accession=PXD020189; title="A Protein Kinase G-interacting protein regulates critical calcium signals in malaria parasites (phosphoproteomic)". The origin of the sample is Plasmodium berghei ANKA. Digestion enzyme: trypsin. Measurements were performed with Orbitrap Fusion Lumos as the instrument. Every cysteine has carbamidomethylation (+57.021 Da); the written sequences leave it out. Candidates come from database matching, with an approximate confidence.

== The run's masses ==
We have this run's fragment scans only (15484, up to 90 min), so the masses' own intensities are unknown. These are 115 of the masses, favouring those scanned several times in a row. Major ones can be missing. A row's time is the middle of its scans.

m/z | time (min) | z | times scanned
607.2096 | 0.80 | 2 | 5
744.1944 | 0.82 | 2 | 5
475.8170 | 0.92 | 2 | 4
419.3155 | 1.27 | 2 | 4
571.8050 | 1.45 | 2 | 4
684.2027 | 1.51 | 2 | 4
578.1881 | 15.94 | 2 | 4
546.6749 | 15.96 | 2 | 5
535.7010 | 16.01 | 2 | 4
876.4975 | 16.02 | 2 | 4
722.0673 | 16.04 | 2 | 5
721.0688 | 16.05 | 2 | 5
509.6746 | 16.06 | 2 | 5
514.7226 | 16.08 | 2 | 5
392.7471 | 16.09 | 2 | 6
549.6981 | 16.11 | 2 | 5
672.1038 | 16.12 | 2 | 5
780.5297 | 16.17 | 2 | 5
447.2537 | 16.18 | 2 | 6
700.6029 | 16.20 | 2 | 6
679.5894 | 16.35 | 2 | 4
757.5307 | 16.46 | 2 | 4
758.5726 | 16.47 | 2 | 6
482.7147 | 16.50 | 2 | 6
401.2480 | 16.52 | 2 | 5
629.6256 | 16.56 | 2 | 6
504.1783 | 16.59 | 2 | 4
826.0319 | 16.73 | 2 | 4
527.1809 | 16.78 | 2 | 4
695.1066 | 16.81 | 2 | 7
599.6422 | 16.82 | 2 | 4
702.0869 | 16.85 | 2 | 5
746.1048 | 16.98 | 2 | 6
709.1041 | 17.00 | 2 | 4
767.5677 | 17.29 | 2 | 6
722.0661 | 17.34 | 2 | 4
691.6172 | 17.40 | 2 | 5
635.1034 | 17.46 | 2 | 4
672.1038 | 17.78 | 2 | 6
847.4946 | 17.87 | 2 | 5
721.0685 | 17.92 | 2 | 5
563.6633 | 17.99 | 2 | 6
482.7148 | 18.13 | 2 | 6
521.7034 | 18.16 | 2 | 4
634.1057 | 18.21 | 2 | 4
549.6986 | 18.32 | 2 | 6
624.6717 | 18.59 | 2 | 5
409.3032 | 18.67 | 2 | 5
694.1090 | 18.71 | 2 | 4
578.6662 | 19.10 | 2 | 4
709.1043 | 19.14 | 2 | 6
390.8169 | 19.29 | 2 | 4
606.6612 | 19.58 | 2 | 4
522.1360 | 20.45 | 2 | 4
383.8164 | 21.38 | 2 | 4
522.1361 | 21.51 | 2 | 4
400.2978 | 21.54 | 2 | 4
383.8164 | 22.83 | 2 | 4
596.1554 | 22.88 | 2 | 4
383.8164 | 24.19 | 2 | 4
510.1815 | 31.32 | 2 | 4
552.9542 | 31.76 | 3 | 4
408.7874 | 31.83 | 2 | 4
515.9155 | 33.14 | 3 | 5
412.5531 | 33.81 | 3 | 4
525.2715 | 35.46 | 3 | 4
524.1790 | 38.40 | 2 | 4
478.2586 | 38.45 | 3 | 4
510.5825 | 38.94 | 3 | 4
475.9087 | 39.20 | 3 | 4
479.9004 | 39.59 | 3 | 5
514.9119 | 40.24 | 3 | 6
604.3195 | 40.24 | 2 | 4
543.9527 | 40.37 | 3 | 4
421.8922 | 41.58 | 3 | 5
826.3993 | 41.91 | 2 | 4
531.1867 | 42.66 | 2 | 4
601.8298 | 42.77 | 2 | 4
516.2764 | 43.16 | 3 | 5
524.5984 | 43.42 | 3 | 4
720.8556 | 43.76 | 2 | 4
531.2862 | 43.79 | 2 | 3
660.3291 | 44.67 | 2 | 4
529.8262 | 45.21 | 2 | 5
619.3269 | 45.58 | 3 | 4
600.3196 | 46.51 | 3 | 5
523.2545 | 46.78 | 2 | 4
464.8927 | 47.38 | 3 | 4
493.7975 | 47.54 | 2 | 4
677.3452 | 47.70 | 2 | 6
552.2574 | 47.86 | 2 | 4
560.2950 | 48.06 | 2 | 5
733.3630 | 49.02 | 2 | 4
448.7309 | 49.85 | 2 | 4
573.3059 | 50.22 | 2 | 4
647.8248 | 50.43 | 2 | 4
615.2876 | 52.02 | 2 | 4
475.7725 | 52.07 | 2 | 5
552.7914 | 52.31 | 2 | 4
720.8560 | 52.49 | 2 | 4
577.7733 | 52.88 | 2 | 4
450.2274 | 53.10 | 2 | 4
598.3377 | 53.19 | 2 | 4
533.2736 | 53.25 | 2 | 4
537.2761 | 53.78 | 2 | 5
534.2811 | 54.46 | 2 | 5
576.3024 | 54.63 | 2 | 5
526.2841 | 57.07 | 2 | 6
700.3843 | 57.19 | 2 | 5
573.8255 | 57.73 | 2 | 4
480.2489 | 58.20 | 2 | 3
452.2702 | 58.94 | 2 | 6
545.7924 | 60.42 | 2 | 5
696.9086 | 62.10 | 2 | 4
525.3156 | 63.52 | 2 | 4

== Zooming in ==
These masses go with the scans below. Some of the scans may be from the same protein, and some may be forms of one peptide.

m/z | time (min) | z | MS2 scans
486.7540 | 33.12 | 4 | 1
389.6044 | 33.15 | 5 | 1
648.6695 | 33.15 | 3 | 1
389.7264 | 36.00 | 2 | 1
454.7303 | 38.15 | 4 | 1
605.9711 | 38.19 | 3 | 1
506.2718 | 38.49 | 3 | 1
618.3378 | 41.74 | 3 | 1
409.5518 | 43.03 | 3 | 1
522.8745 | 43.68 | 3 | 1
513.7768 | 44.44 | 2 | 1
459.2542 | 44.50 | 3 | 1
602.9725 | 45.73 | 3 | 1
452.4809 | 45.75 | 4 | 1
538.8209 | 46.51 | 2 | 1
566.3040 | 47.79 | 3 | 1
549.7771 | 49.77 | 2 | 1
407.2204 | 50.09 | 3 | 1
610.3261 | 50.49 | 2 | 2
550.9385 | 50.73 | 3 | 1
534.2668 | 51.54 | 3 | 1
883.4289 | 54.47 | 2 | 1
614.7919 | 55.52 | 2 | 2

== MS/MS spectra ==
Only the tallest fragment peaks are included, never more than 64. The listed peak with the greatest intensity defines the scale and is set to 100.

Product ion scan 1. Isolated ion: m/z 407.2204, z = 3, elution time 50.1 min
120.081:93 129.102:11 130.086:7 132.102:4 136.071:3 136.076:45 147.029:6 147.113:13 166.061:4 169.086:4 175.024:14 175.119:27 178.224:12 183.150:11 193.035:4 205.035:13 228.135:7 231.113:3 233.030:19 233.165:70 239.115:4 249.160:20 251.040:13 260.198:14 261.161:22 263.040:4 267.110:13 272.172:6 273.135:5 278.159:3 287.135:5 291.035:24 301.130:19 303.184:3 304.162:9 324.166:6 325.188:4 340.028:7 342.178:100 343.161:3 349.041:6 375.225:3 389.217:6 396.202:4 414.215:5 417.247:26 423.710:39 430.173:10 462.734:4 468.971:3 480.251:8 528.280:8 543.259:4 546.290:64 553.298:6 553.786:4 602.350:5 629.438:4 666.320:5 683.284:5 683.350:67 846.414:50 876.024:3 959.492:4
What it could be:
- LFLYHEIER - 99%
Protein: glutamate synthase (NADH) (PBANKA_1009500, A0A509AMP0)
Matched peaks:
ion	m/z
imm. F	120.081
imm. Y	136.076
y1	175.119
a2	233.165
int(HE-CO)	239.115
b2	261.161
int(HE)	267.110
int(YH-CO)	273.135
y2-NH3	287.135
int(YH)	301.130
y2	304.162
y5²⁺	342.178
int(LYH)	414.215
y3	417.247
y6²⁺	423.710
int(YHE)	430.173
y7²⁺	480.251
y4-H2O	528.280
int(LYHE)	543.259
y4	546.290
y8²⁺	553.786
y5-NH3	666.320
y5	683.350
y6	846.414
y7	959.492

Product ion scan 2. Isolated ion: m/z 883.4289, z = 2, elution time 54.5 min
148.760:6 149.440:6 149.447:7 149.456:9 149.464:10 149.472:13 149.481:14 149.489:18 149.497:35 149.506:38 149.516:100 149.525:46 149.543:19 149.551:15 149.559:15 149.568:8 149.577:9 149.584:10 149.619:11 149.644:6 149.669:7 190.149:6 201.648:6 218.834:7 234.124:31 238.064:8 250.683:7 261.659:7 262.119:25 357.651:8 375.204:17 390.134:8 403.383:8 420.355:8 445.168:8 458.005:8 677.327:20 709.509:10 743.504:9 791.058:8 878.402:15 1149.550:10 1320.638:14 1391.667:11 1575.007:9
What it could be:
- NFIAGNTGISNPNDFGK - 90%
Protein: glutamate synthase (NADH) (PBANKA_1009500, A0A509AMP0)
Matched peaks:
ion	m/z
a2	234.124
b2	262.119
b3	375.204
y6	677.327
y8	878.402
y11	1149.550
y14	1391.667

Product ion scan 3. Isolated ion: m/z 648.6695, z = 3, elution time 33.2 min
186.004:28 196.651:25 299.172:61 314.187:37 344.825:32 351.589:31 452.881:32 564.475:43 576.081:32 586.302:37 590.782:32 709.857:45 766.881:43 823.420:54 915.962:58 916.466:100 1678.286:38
What it could be:
- IGQINNPDHHDDSLIKK - 90%
Protein: glutamate synthase (NADH) (PBANKA_1009500, A0A509AMP0)
Matched peaks:
ion	m/z
b3	299.172
y12²⁺	709.857
y13²⁺	766.881
y14²⁺	823.420
y16²⁺	915.962
y16²⁺ iso1	916.466

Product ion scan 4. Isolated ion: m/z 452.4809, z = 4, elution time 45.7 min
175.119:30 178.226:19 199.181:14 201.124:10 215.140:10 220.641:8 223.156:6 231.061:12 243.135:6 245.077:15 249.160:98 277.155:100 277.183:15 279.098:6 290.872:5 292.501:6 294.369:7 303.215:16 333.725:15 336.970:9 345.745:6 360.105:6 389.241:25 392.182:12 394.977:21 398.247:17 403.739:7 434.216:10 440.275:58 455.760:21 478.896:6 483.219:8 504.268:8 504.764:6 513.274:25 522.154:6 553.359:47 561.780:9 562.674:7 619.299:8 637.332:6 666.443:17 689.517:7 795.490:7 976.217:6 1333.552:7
What it could be:
- YIIYDNDDEIIHKR - 99%
Protein: glutamate synthase (NADH) (PBANKA_1009500, A0A509AMP0)
Matched peaks:
ion	m/z
y1	175.119
int(EI-CO)	215.140
y3²⁺	220.641
int(DD)	231.061
int(EI)	243.135
int(DE)	245.077
a2	249.160
b2	277.155
y4²⁺	277.183
int(YD)	279.098
y2	303.215
y5²⁺	333.725
int(DDE)	360.105
y6-H2O²⁺	389.241
int(IYD)	392.182
y6²⁺	398.247
y3	440.275
y7²⁺	455.760
y8-H2O²⁺	504.268
y8-NH3²⁺	504.764
y8²⁺	513.274
y4	553.359
y9-NH3²⁺	561.780
y10-NH3²⁺	619.299
y5	666.443
y6	795.490

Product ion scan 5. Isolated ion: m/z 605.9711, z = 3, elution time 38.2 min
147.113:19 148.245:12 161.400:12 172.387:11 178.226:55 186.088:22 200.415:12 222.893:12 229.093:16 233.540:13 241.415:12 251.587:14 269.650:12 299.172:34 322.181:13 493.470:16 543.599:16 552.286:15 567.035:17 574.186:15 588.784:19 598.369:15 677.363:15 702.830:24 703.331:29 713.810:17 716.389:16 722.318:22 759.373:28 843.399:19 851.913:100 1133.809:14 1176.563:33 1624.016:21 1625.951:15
Compared with scan 3, the neutral mass is about 128.10 Da lighter. The peaks in common include scan 3's b3. Shifted by that mass, divided by the ion's charge: scan 3's y13²⁺ to 702.830 (y12²⁺ here), y14²⁺ to 759.373 (y13²⁺ here), y16²⁺ to 851.913 (y15²⁺ here).
What it could be:
- IGQINNPDHHDDSLIK - 90%
Protein: glutamate synthase (NADH) (PBANKA_1009500, A0A509AMP0)
Matched peaks:
ion	m/z
y1	147.113
int(GQ)	186.088
int(NN)	229.093
b3	299.172
y10²⁺	588.784
y12²⁺	702.830
y12²⁺ iso1	703.331
b13-NH3²⁺	713.810
b13²⁺	722.318
y13²⁺	759.373
y15-NH3²⁺	843.399
y15²⁺	851.913
y10	1176.563

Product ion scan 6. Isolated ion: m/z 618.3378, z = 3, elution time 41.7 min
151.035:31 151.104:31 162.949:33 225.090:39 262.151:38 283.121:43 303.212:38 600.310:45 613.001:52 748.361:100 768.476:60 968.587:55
What it could be:
- RGSQLIILSHGNVSESR - 90%
Protein: glutamate synthase (NADH) (PBANKA_1009500, A0A509AMP0)
Matched peaks:
ion	m/z
y2	262.151
y7	748.361
b7	768.476
b9	968.587

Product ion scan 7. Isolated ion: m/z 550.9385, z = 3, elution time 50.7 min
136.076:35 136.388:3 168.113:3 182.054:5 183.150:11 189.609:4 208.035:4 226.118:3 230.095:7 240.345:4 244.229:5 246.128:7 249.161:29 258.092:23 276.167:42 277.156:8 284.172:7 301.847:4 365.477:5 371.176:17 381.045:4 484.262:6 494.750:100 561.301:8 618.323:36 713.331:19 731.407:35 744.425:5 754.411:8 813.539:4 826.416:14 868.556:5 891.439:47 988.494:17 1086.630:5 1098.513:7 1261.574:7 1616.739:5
What it could be:
- YIIYDNDDEIIHK - 90%
Protein: glutamate synthase (NADH) (PBANKA_1009500, A0A509AMP0)
Matched peaks:
ion	m/z
imm. Y	136.076
a2	249.161
b2	277.156
y2	284.172
y6	754.411
y9	1098.513
y10	1261.574
Likely co-fragmented peptide: IPCIGGIDTR (2+, m/z 551.29): y2 276.167, b3 371.176, b4 484.262, y5 561.301, y6 618.323, y7 731.407, b8 826.416, y8 891.439, y9 988.494

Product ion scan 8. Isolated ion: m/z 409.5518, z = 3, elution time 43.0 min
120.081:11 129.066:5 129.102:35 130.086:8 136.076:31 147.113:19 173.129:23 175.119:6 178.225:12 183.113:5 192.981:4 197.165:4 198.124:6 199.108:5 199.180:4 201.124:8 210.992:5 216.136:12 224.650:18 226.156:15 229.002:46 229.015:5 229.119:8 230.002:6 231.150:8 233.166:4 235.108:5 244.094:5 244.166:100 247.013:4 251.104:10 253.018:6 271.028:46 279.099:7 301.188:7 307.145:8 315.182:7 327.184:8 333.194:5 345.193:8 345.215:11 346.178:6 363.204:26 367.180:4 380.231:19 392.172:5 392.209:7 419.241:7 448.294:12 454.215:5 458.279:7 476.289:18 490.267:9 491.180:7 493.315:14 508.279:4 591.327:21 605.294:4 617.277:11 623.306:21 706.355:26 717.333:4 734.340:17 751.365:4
What it could be:
- KSFIQDYTPK - 99%
Protein: glutamate synthase (NADH) (PBANKA_1009500, A0A509AMP0)
Matched peaks:
ion	m/z
imm. F	120.081
y1-H2O	129.102
y1-NH3	130.086
imm. Y	136.076
y1	147.113
b2-H2O	198.124
b2-NH3	199.108
b2	216.136
y2-H2O	226.156
int(SF)	235.108
int(QD)	244.094
y2	244.166
int(DY-CO)	251.104
int(DY)	279.099
b3-H2O	345.193
y3	345.215
b3-NH3	346.178
b3	363.204
y6-H2O²⁺	367.180
a4	448.294
b4-H2O	458.279
b4	476.289
y4-H2O	490.267
y4	508.279
y5-H2O	605.294
y5	623.306
y6-NH3	734.340
y6	751.365

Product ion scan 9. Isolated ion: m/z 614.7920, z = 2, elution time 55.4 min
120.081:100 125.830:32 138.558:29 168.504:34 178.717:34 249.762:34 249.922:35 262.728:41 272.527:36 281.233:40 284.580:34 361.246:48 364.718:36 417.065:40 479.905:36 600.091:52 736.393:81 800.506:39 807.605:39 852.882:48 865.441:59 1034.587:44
What it could be:
- DTFEDIM[Oxidation]LTK - 90%
Protein: glutamate synthase (NADH) (PBANKA_1009500, A0A509AMP0)
Matched peaks:
ion	m/z
imm. F	120.081
y3	361.246
y6	736.393
y7	865.441

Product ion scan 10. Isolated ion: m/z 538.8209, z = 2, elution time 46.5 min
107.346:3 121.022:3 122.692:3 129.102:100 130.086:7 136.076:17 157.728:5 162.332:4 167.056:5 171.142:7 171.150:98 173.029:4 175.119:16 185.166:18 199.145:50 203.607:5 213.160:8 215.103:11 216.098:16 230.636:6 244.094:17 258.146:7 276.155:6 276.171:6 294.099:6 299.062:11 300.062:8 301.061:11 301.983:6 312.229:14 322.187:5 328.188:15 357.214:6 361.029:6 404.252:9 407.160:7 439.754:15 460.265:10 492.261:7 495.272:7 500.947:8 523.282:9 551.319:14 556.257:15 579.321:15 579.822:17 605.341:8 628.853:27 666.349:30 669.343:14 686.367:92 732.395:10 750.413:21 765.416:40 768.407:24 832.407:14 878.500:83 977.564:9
What it could be:
- VVLVDFKEK - 99%
Protein: glutamate synthase (NADH) (PBANKA_1009500, A0A509AMP0)
Matched peaks:
ion	m/z
y1-H2O	129.102
y1-NH3	130.086
a2	171.150
b2	199.145
y2-H2O	258.146
y2	276.155
b3	312.229
int(LVD)	328.188
y3	404.252
y7²⁺	439.754
y4	551.319
y5	666.349
y6	765.416
y7	878.500
y8	977.564

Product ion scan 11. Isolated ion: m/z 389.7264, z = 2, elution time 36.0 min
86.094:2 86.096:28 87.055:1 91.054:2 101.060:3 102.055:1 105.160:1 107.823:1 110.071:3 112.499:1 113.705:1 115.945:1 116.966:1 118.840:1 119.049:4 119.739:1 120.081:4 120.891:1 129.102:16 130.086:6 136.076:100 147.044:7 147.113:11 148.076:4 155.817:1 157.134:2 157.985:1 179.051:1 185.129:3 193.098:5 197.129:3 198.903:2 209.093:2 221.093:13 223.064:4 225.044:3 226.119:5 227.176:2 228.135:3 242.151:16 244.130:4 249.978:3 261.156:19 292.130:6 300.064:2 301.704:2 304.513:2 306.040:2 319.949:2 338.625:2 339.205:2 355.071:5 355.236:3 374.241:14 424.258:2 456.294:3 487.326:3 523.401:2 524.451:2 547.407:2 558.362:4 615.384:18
What it could be:
- YGAILNK - 99%
Protein: glutamate synthase (NADH) (PBANKA_1009500, A0A509AMP0)
Matched peaks:
ion	m/z
imm. L/I	86.096
imm. N	87.055
y1-H2O	129.102
y1-NH3	130.086
imm. Y	136.076
y1	147.113
int(AI-CO)	157.134
int(AI)	185.129
a2	193.098
b2	221.093
int(IL)	227.176
int(LN)	228.135
int(GAI)	242.151
y2-NH3	244.130
y2	261.156
b3	292.130
int(GAIL)	355.236
y3	374.241
y4	487.326
y5	558.362
y6	615.384

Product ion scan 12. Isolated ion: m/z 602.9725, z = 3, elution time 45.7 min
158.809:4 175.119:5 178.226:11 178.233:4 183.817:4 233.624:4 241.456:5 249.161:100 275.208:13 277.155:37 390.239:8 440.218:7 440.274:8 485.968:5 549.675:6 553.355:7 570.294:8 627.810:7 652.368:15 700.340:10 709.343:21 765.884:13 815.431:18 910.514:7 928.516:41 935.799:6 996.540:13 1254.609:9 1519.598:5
The same neutral mass as scan 4, in a different charge state and at about the same time. The peaks in common include scan 4's b2, y1, y3 and y4.
What it could be:
- YIIYDNDDEIIHKR - 99%
Protein: glutamate synthase (NADH) (PBANKA_1009500, A0A509AMP0)
Matched peaks:
ion	m/z
y1	175.119
a2	249.161
b2	277.155
b3	390.239
y3	440.274
y4	553.355
y9²⁺	570.294
y10²⁺	627.810
y11-H2O²⁺	700.340
y11²⁺	709.343
y12²⁺	765.884
y7	910.514
y10	1254.609

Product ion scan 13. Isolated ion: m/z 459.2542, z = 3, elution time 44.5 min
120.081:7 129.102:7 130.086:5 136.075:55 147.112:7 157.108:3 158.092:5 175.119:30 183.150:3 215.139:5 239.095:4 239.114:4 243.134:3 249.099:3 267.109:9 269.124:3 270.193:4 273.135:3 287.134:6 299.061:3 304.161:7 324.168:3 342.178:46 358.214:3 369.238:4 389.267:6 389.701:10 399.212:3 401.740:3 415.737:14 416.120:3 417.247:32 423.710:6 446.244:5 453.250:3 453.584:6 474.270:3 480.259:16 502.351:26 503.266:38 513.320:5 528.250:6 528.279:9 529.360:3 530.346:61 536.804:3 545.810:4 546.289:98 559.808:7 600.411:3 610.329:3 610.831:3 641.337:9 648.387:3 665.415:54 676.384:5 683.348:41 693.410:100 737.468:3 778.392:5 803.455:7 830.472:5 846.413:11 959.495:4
Relative to scan 1, the neutral mass is about 156.10 Da heavier. The peaks in common include scan 1's y1, y2, y3, y4, y5, y5²⁺, y6 and y6²⁺.
What it could be:
- RLFLYHEIER - 99%
Protein: glutamate synthase (NADH) (PBANKA_1009500, A0A509AMP0)
Matched peaks:
ion	m/z
imm. F	120.081
imm. Y	136.075
y1-H2O	157.108
y1-NH3	158.092
y1	175.119
int(EI-CO)	215.139
int(HE-CO)	239.114
int(EI)	243.134
int(HE-H2O)	249.099
int(HE)	267.109
b2	270.193
y2-NH3	287.134
y2	304.161
y5²⁺	342.178
a3	389.267
b6²⁺	415.737
y3	417.247
y6²⁺	423.710
precursor-H2O³⁺	453.250
precursor-NH3³⁺	453.584
b7²⁺	480.259
a4	502.351
b4-NH3	513.320
y4-H2O	528.279
b4	530.346
b8²⁺	536.804
y4	546.289
y9²⁺	610.329
y9²⁺ iso1	610.831
a5	665.415
b5-NH3	676.384
y5	683.348
b5	693.410
b6	830.472
y6	846.413

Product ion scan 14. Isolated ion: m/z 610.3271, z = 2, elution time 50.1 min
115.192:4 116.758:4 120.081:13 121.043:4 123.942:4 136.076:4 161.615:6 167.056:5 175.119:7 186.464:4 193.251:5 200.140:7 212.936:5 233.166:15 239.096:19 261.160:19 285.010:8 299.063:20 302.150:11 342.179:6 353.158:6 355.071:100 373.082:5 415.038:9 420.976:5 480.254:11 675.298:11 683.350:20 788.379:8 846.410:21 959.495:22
Same neutral mass as scan 1, in a different charge state and at about the same time. Shared peaks include that scan's b2, y1, y5, y5²⁺, y6, y7 and y7²⁺.
What it could be:
- LFLYHEIER - 98%
Protein: glutamate synthase (NADH) (PBANKA_1009500, A0A509AMP0)
Matched peaks:
ion	m/z
imm. F	120.081
imm. Y	136.076
y1	175.119
a2	233.166
b2	261.160
y5²⁺	342.179
y7²⁺	480.254
y5	683.350
y6	846.410
y7	959.495

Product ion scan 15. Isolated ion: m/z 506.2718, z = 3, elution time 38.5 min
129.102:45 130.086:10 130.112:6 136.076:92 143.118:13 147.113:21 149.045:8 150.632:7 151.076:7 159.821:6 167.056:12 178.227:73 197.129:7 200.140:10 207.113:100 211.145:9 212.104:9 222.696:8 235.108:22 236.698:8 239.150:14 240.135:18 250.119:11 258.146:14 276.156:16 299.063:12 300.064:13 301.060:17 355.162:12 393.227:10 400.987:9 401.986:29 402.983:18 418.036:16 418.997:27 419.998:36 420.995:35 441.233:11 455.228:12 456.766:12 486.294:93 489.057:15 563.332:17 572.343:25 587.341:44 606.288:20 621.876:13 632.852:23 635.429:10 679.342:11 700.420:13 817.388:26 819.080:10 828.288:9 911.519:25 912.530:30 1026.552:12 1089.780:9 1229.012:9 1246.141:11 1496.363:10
What it could be:
- AYQKDPNITPLEK - 99%
Protein: glutamate synthase (NADH) (PBANKA_1009500, A0A509AMP0)
Matched peaks:
ion	m/z
y1-H2O	129.102
y1-NH3	130.086
imm. Y	136.076
y1	147.113
a2	207.113
int(PL)	211.145
int(PN)	212.104
b2	235.108
y2-H2O	258.146
y2	276.156
int(TPLE)	441.233
int(KDPN)	455.228
y4	486.294
y5	587.341
b5	606.288
y11-H2O²⁺	632.852
y6	700.420
b7	817.388
y8	911.519
y9	1026.552

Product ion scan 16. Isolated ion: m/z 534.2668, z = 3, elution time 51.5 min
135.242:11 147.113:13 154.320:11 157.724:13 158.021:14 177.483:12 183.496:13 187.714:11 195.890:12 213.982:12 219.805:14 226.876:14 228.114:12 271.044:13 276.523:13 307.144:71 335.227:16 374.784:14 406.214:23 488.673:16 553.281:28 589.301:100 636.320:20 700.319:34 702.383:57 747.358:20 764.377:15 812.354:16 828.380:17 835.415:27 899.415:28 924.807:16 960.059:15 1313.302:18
What it could be:
- KSEPFIAQM[Oxidation]FVCK - 99%
Protein: glutamate synthase (NADH) (PBANKA_1009500, A0A509AMP0)
Matched peaks:
ion	m/z
y1	147.113
y2	307.144
y3	406.214
y4	553.281
b5	589.301
y5-CH4SO	636.320
y5	700.319
b6	702.383
y6-CH4SO	764.377
y6	828.380
y7-CH4SO	835.415
y7	899.415

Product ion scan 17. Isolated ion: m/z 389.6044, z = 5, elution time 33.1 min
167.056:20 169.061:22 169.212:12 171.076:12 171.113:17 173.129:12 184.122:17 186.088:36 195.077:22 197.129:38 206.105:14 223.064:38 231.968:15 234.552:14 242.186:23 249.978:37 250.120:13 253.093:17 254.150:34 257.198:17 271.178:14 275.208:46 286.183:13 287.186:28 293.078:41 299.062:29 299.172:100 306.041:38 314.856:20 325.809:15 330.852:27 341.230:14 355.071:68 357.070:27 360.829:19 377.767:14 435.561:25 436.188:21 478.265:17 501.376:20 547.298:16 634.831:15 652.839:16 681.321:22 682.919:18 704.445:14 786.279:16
Against scan 5, the neutral mass is about 128.09 Da heavier. Shared peaks include scan 5's b3. Moved by the same mass, divided by the ion's charge: scan 5's y1 to 275.208 (y2 here), y10²⁺ to 652.839 (y11²⁺ here).
What it could be:
- IGQINNPDHHDDSLIKK - 90%
Protein: glutamate synthase (NADH) (PBANKA_1009500, A0A509AMP0)
Matched peaks:
ion	m/z
b2	171.113
y2-H2O	257.198
a3	271.178
y2	275.208
b3	299.172
y11³⁺	435.561
y8²⁺	478.265
y4	501.376
y11²⁺	652.839

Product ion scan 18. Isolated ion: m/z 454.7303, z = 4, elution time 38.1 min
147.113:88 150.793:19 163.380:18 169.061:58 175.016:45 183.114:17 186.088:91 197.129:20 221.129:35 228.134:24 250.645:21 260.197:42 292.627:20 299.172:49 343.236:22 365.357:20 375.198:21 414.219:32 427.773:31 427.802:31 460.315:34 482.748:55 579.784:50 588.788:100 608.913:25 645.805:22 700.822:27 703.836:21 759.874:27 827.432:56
Same neutral mass as scan 5, at another charge and at about the same time. Shared peaks include scan 5's b3, y1 and y10²⁺.
What it could be:
- IGQINNPDHHDDSLIK - 99%
Protein: glutamate synthase (NADH) (PBANKA_1009500, A0A509AMP0)
Matched peaks:
ion	m/z
y1	147.113
int(GQ)	186.088
int(IN)	228.134
y2	260.197
b3	299.172
y7²⁺	414.219
y4	460.315
y8²⁺	482.748
y10-H2O²⁺	579.784
y10²⁺	588.788
y11²⁺	645.805
y7	827.432

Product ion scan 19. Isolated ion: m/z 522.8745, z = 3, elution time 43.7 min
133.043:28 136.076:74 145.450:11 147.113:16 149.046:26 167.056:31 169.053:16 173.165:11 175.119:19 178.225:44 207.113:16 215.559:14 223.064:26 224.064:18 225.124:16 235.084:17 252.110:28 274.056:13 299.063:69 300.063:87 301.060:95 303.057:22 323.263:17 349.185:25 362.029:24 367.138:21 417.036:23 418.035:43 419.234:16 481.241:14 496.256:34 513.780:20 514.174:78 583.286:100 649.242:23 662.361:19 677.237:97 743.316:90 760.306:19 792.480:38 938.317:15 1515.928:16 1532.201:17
What it could be:
- HNDM[Oxidation]YFCSFSSR - 99%
Protein: glutamate synthase (NADH) (PBANKA_1009500, A0A509AMP0)
Matched peaks:
ion	m/z
imm. C(cam)	133.043
imm. Y	136.076
y1	175.119
b2-NH3	235.084
b2	252.110
y3	349.185
b3	367.138
y4	496.256
b4	514.174
y5	583.286
a5	649.242
b5	677.237
y6	743.316
b6-CH4SO	760.306

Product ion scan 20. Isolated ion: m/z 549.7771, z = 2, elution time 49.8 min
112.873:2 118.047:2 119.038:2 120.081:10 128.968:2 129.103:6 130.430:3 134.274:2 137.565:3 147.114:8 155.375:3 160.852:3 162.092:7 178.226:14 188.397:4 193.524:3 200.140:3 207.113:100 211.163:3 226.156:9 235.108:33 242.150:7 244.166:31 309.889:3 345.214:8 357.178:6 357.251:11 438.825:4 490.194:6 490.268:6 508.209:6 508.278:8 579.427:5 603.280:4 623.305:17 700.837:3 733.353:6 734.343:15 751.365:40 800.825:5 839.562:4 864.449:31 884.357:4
Relative to scan 8, the neutral mass is about 128.09 Da lighter. Recurring here: scan 8's y1, y2, y3, y4, y5 and y6. Moved by the same mass: that scan's b3 to 235.108 (b2 here).
What it could be:
- SFIQDYTPK - 99%
Protein: glutamate synthase (NADH) (PBANKA_1009500, A0A509AMP0)
Matched peaks:
ion	m/z
imm. F	120.081
y1-H2O	129.103
y1	147.114
a2	207.113
y2-H2O	226.156
b2	235.108
int(IQ)	242.150
y2	244.166
y3	345.214
int(IQD)	357.178
y4-H2O	490.268
int(QDYT)	508.209
y4	508.278
y5	623.305
y6-H2O	733.353
y6-NH3	734.343
y6	751.365
y7	864.449

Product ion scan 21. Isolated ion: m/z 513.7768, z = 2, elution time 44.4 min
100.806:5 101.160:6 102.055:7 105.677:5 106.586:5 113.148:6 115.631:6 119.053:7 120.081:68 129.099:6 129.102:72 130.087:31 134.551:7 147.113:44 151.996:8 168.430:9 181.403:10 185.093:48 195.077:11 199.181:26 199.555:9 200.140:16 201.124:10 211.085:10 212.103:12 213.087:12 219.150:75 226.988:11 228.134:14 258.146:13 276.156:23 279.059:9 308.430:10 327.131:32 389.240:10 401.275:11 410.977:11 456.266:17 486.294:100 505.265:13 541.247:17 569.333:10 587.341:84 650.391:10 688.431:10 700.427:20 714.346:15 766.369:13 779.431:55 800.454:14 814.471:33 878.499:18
Compared with scan 15, this peptide measures about 490.25 Da lighter. Shared peaks include that scan's y1, y2, y4, y5 and y6. Shifted by that mass: that scan's b7 to 327.131 (b3 here).
What it could be:
- DPNITPLEK - 99%
Protein: glutamate synthase (NADH) (PBANKA_1009500, A0A509AMP0)
Matched peaks:
ion	m/z
imm. E	102.055
y1-H2O	129.102
y1-NH3	130.087
y1	147.113
a2	185.093
b2-H2O	195.077
int(NI-CO)	200.140
int(PN)	212.103
b2	213.087
int(NI)	228.134
y2-H2O	258.146
y2	276.156
b3	327.131
y3	389.240
y8²⁺	456.266
y4	486.294
precursor-NH3²⁺	505.265
y5-H2O	569.333
y5	587.341
y6	700.427
y7	814.471

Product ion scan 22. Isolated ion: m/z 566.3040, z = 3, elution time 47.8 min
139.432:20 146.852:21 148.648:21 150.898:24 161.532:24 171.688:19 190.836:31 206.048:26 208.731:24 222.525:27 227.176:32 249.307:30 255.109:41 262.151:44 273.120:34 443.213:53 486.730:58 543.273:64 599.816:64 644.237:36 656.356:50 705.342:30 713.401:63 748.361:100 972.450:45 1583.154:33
What it could be:
- GSQLIILSHGNVSESR - 99%
Protein: glutamate synthase (NADH) (PBANKA_1009500, A0A509AMP0)
Matched peaks:
ion	m/z
int(LI)	227.176
b3-H2O	255.109
y2	262.151
b3	273.120
y8²⁺	443.213
y9²⁺	486.730
y10²⁺	543.273
y11²⁺	599.816
y12²⁺	656.356
y7	748.361
y9	972.450

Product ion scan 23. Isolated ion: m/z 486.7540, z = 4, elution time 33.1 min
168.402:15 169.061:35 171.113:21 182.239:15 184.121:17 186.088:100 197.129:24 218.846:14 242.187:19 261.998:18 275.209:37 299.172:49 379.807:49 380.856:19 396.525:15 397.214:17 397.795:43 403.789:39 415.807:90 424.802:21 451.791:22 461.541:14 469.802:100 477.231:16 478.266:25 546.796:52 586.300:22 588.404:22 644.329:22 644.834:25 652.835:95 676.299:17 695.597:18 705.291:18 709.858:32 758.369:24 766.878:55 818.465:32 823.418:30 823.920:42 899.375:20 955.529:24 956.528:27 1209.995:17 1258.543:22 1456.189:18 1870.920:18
Same neutral mass as scan 3, at another charge and at about the same time. The peaks in common include scan 3's b3, y12²⁺, y13²⁺ and y14²⁺.
What it could be:
- IGQINNPDHHDDSLIKK - 99%
Protein: glutamate synthase (NADH) (PBANKA_1009500, A0A509AMP0)
Matched peaks:
ion	m/z
b2	171.113
y2	275.209
b3	299.172
y8²⁺	478.266
y9²⁺	546.796
y5	588.404
y11-NH3²⁺	644.329
y11-NH3²⁺ iso1	644.834
y11²⁺	652.835
y12²⁺	709.858
y13-NH3²⁺	758.369
y13²⁺	766.878
y7	818.465
y14²⁺	823.418
y14²⁺ iso1	823.920
y8	955.529
y8 iso1	956.528

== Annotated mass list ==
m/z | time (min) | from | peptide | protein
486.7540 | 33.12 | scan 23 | IGQINNPDHHDDSLIKK | glutamate synthase (NADH) (A0A509AMP0)
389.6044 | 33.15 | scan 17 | IGQINNPDHHDDSLIKK | glutamate synthase (NADH) (A0A509AMP0)
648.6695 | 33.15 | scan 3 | IGQINNPDHHDDSLIKK | glutamate synthase (NADH) (A0A509AMP0)
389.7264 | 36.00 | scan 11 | YGAILNK | glutamate synthase (NADH) (A0A509AMP0)
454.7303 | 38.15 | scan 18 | IGQINNPDHHDDSLIK | glutamate synthase (NADH) (A0A509AMP0)
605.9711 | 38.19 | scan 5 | IGQINNPDHHDDSLIK | glutamate synthase (NADH) (A0A509AMP0)
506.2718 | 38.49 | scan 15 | AYQKDPNITPLEK | glutamate synthase (NADH) (A0A509AMP0)
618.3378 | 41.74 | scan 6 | RGSQLIILSHGNVSESR | glutamate synthase (NADH) (A0A509AMP0)
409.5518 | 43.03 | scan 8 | KSFIQDYTPK | glutamate synthase (NADH) (A0A509AMP0)
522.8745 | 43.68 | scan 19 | HNDM[Oxidation]YFCSFSSR | glutamate synthase (NADH) (A0A509AMP0)
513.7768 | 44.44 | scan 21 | DPNITPLEK | glutamate synthase (NADH) (A0A509AMP0)
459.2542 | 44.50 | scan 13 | RLFLYHEIER | glutamate synthase (NADH) (A0A509AMP0)
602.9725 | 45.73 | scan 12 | YIIYDNDDEIIHKR | glutamate synthase (NADH) (A0A509AMP0)
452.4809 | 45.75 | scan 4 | YIIYDNDDEIIHKR | glutamate synthase (NADH) (A0A509AMP0)
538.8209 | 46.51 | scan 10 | VVLVDFKEK | glutamate synthase (NADH) (A0A509AMP0)
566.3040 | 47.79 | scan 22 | GSQLIILSHGNVSESR | glutamate synthase (NADH) (A0A509AMP0)
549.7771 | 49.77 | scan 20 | SFIQDYTPK | glutamate synthase (NADH) (A0A509AMP0)
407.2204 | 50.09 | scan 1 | LFLYHEIER | glutamate synthase (NADH) (A0A509AMP0)
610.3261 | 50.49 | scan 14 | LFLYHEIER | glutamate synthase (NADH) (A0A509AMP0)
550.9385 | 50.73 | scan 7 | YIIYDNDDEIIHK | glutamate synthase (NADH) (A0A509AMP0)
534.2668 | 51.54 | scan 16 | KSEPFIAQM[Oxidation]FVCK | glutamate synthase (NADH) (A0A509AMP0)
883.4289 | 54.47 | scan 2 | NFIAGNTGISNPNDFGK | glutamate synthase (NADH) (A0A509AMP0)
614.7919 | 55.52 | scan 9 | DTFEDIM[Oxidation]LTK | glutamate synthase (NADH) (A0A509AMP0)

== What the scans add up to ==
- Scans 1, 2, 3, 4, 5, 6, 7, 8, 9, 10, 11, 12, 13, 14, 15, 16, 17, 18, 19, 20, 21, 22 and 23: 18 peptides of glutamate synthase (NADH) (PBANKA_1009500, A0A509AMP0). These scans cover residues 106-115, 144-156, 205-216, 314-337, 412-428, 480-492, 568-576, 625-631, 649-665, 830-839 and 887-903 of its 2962 residues.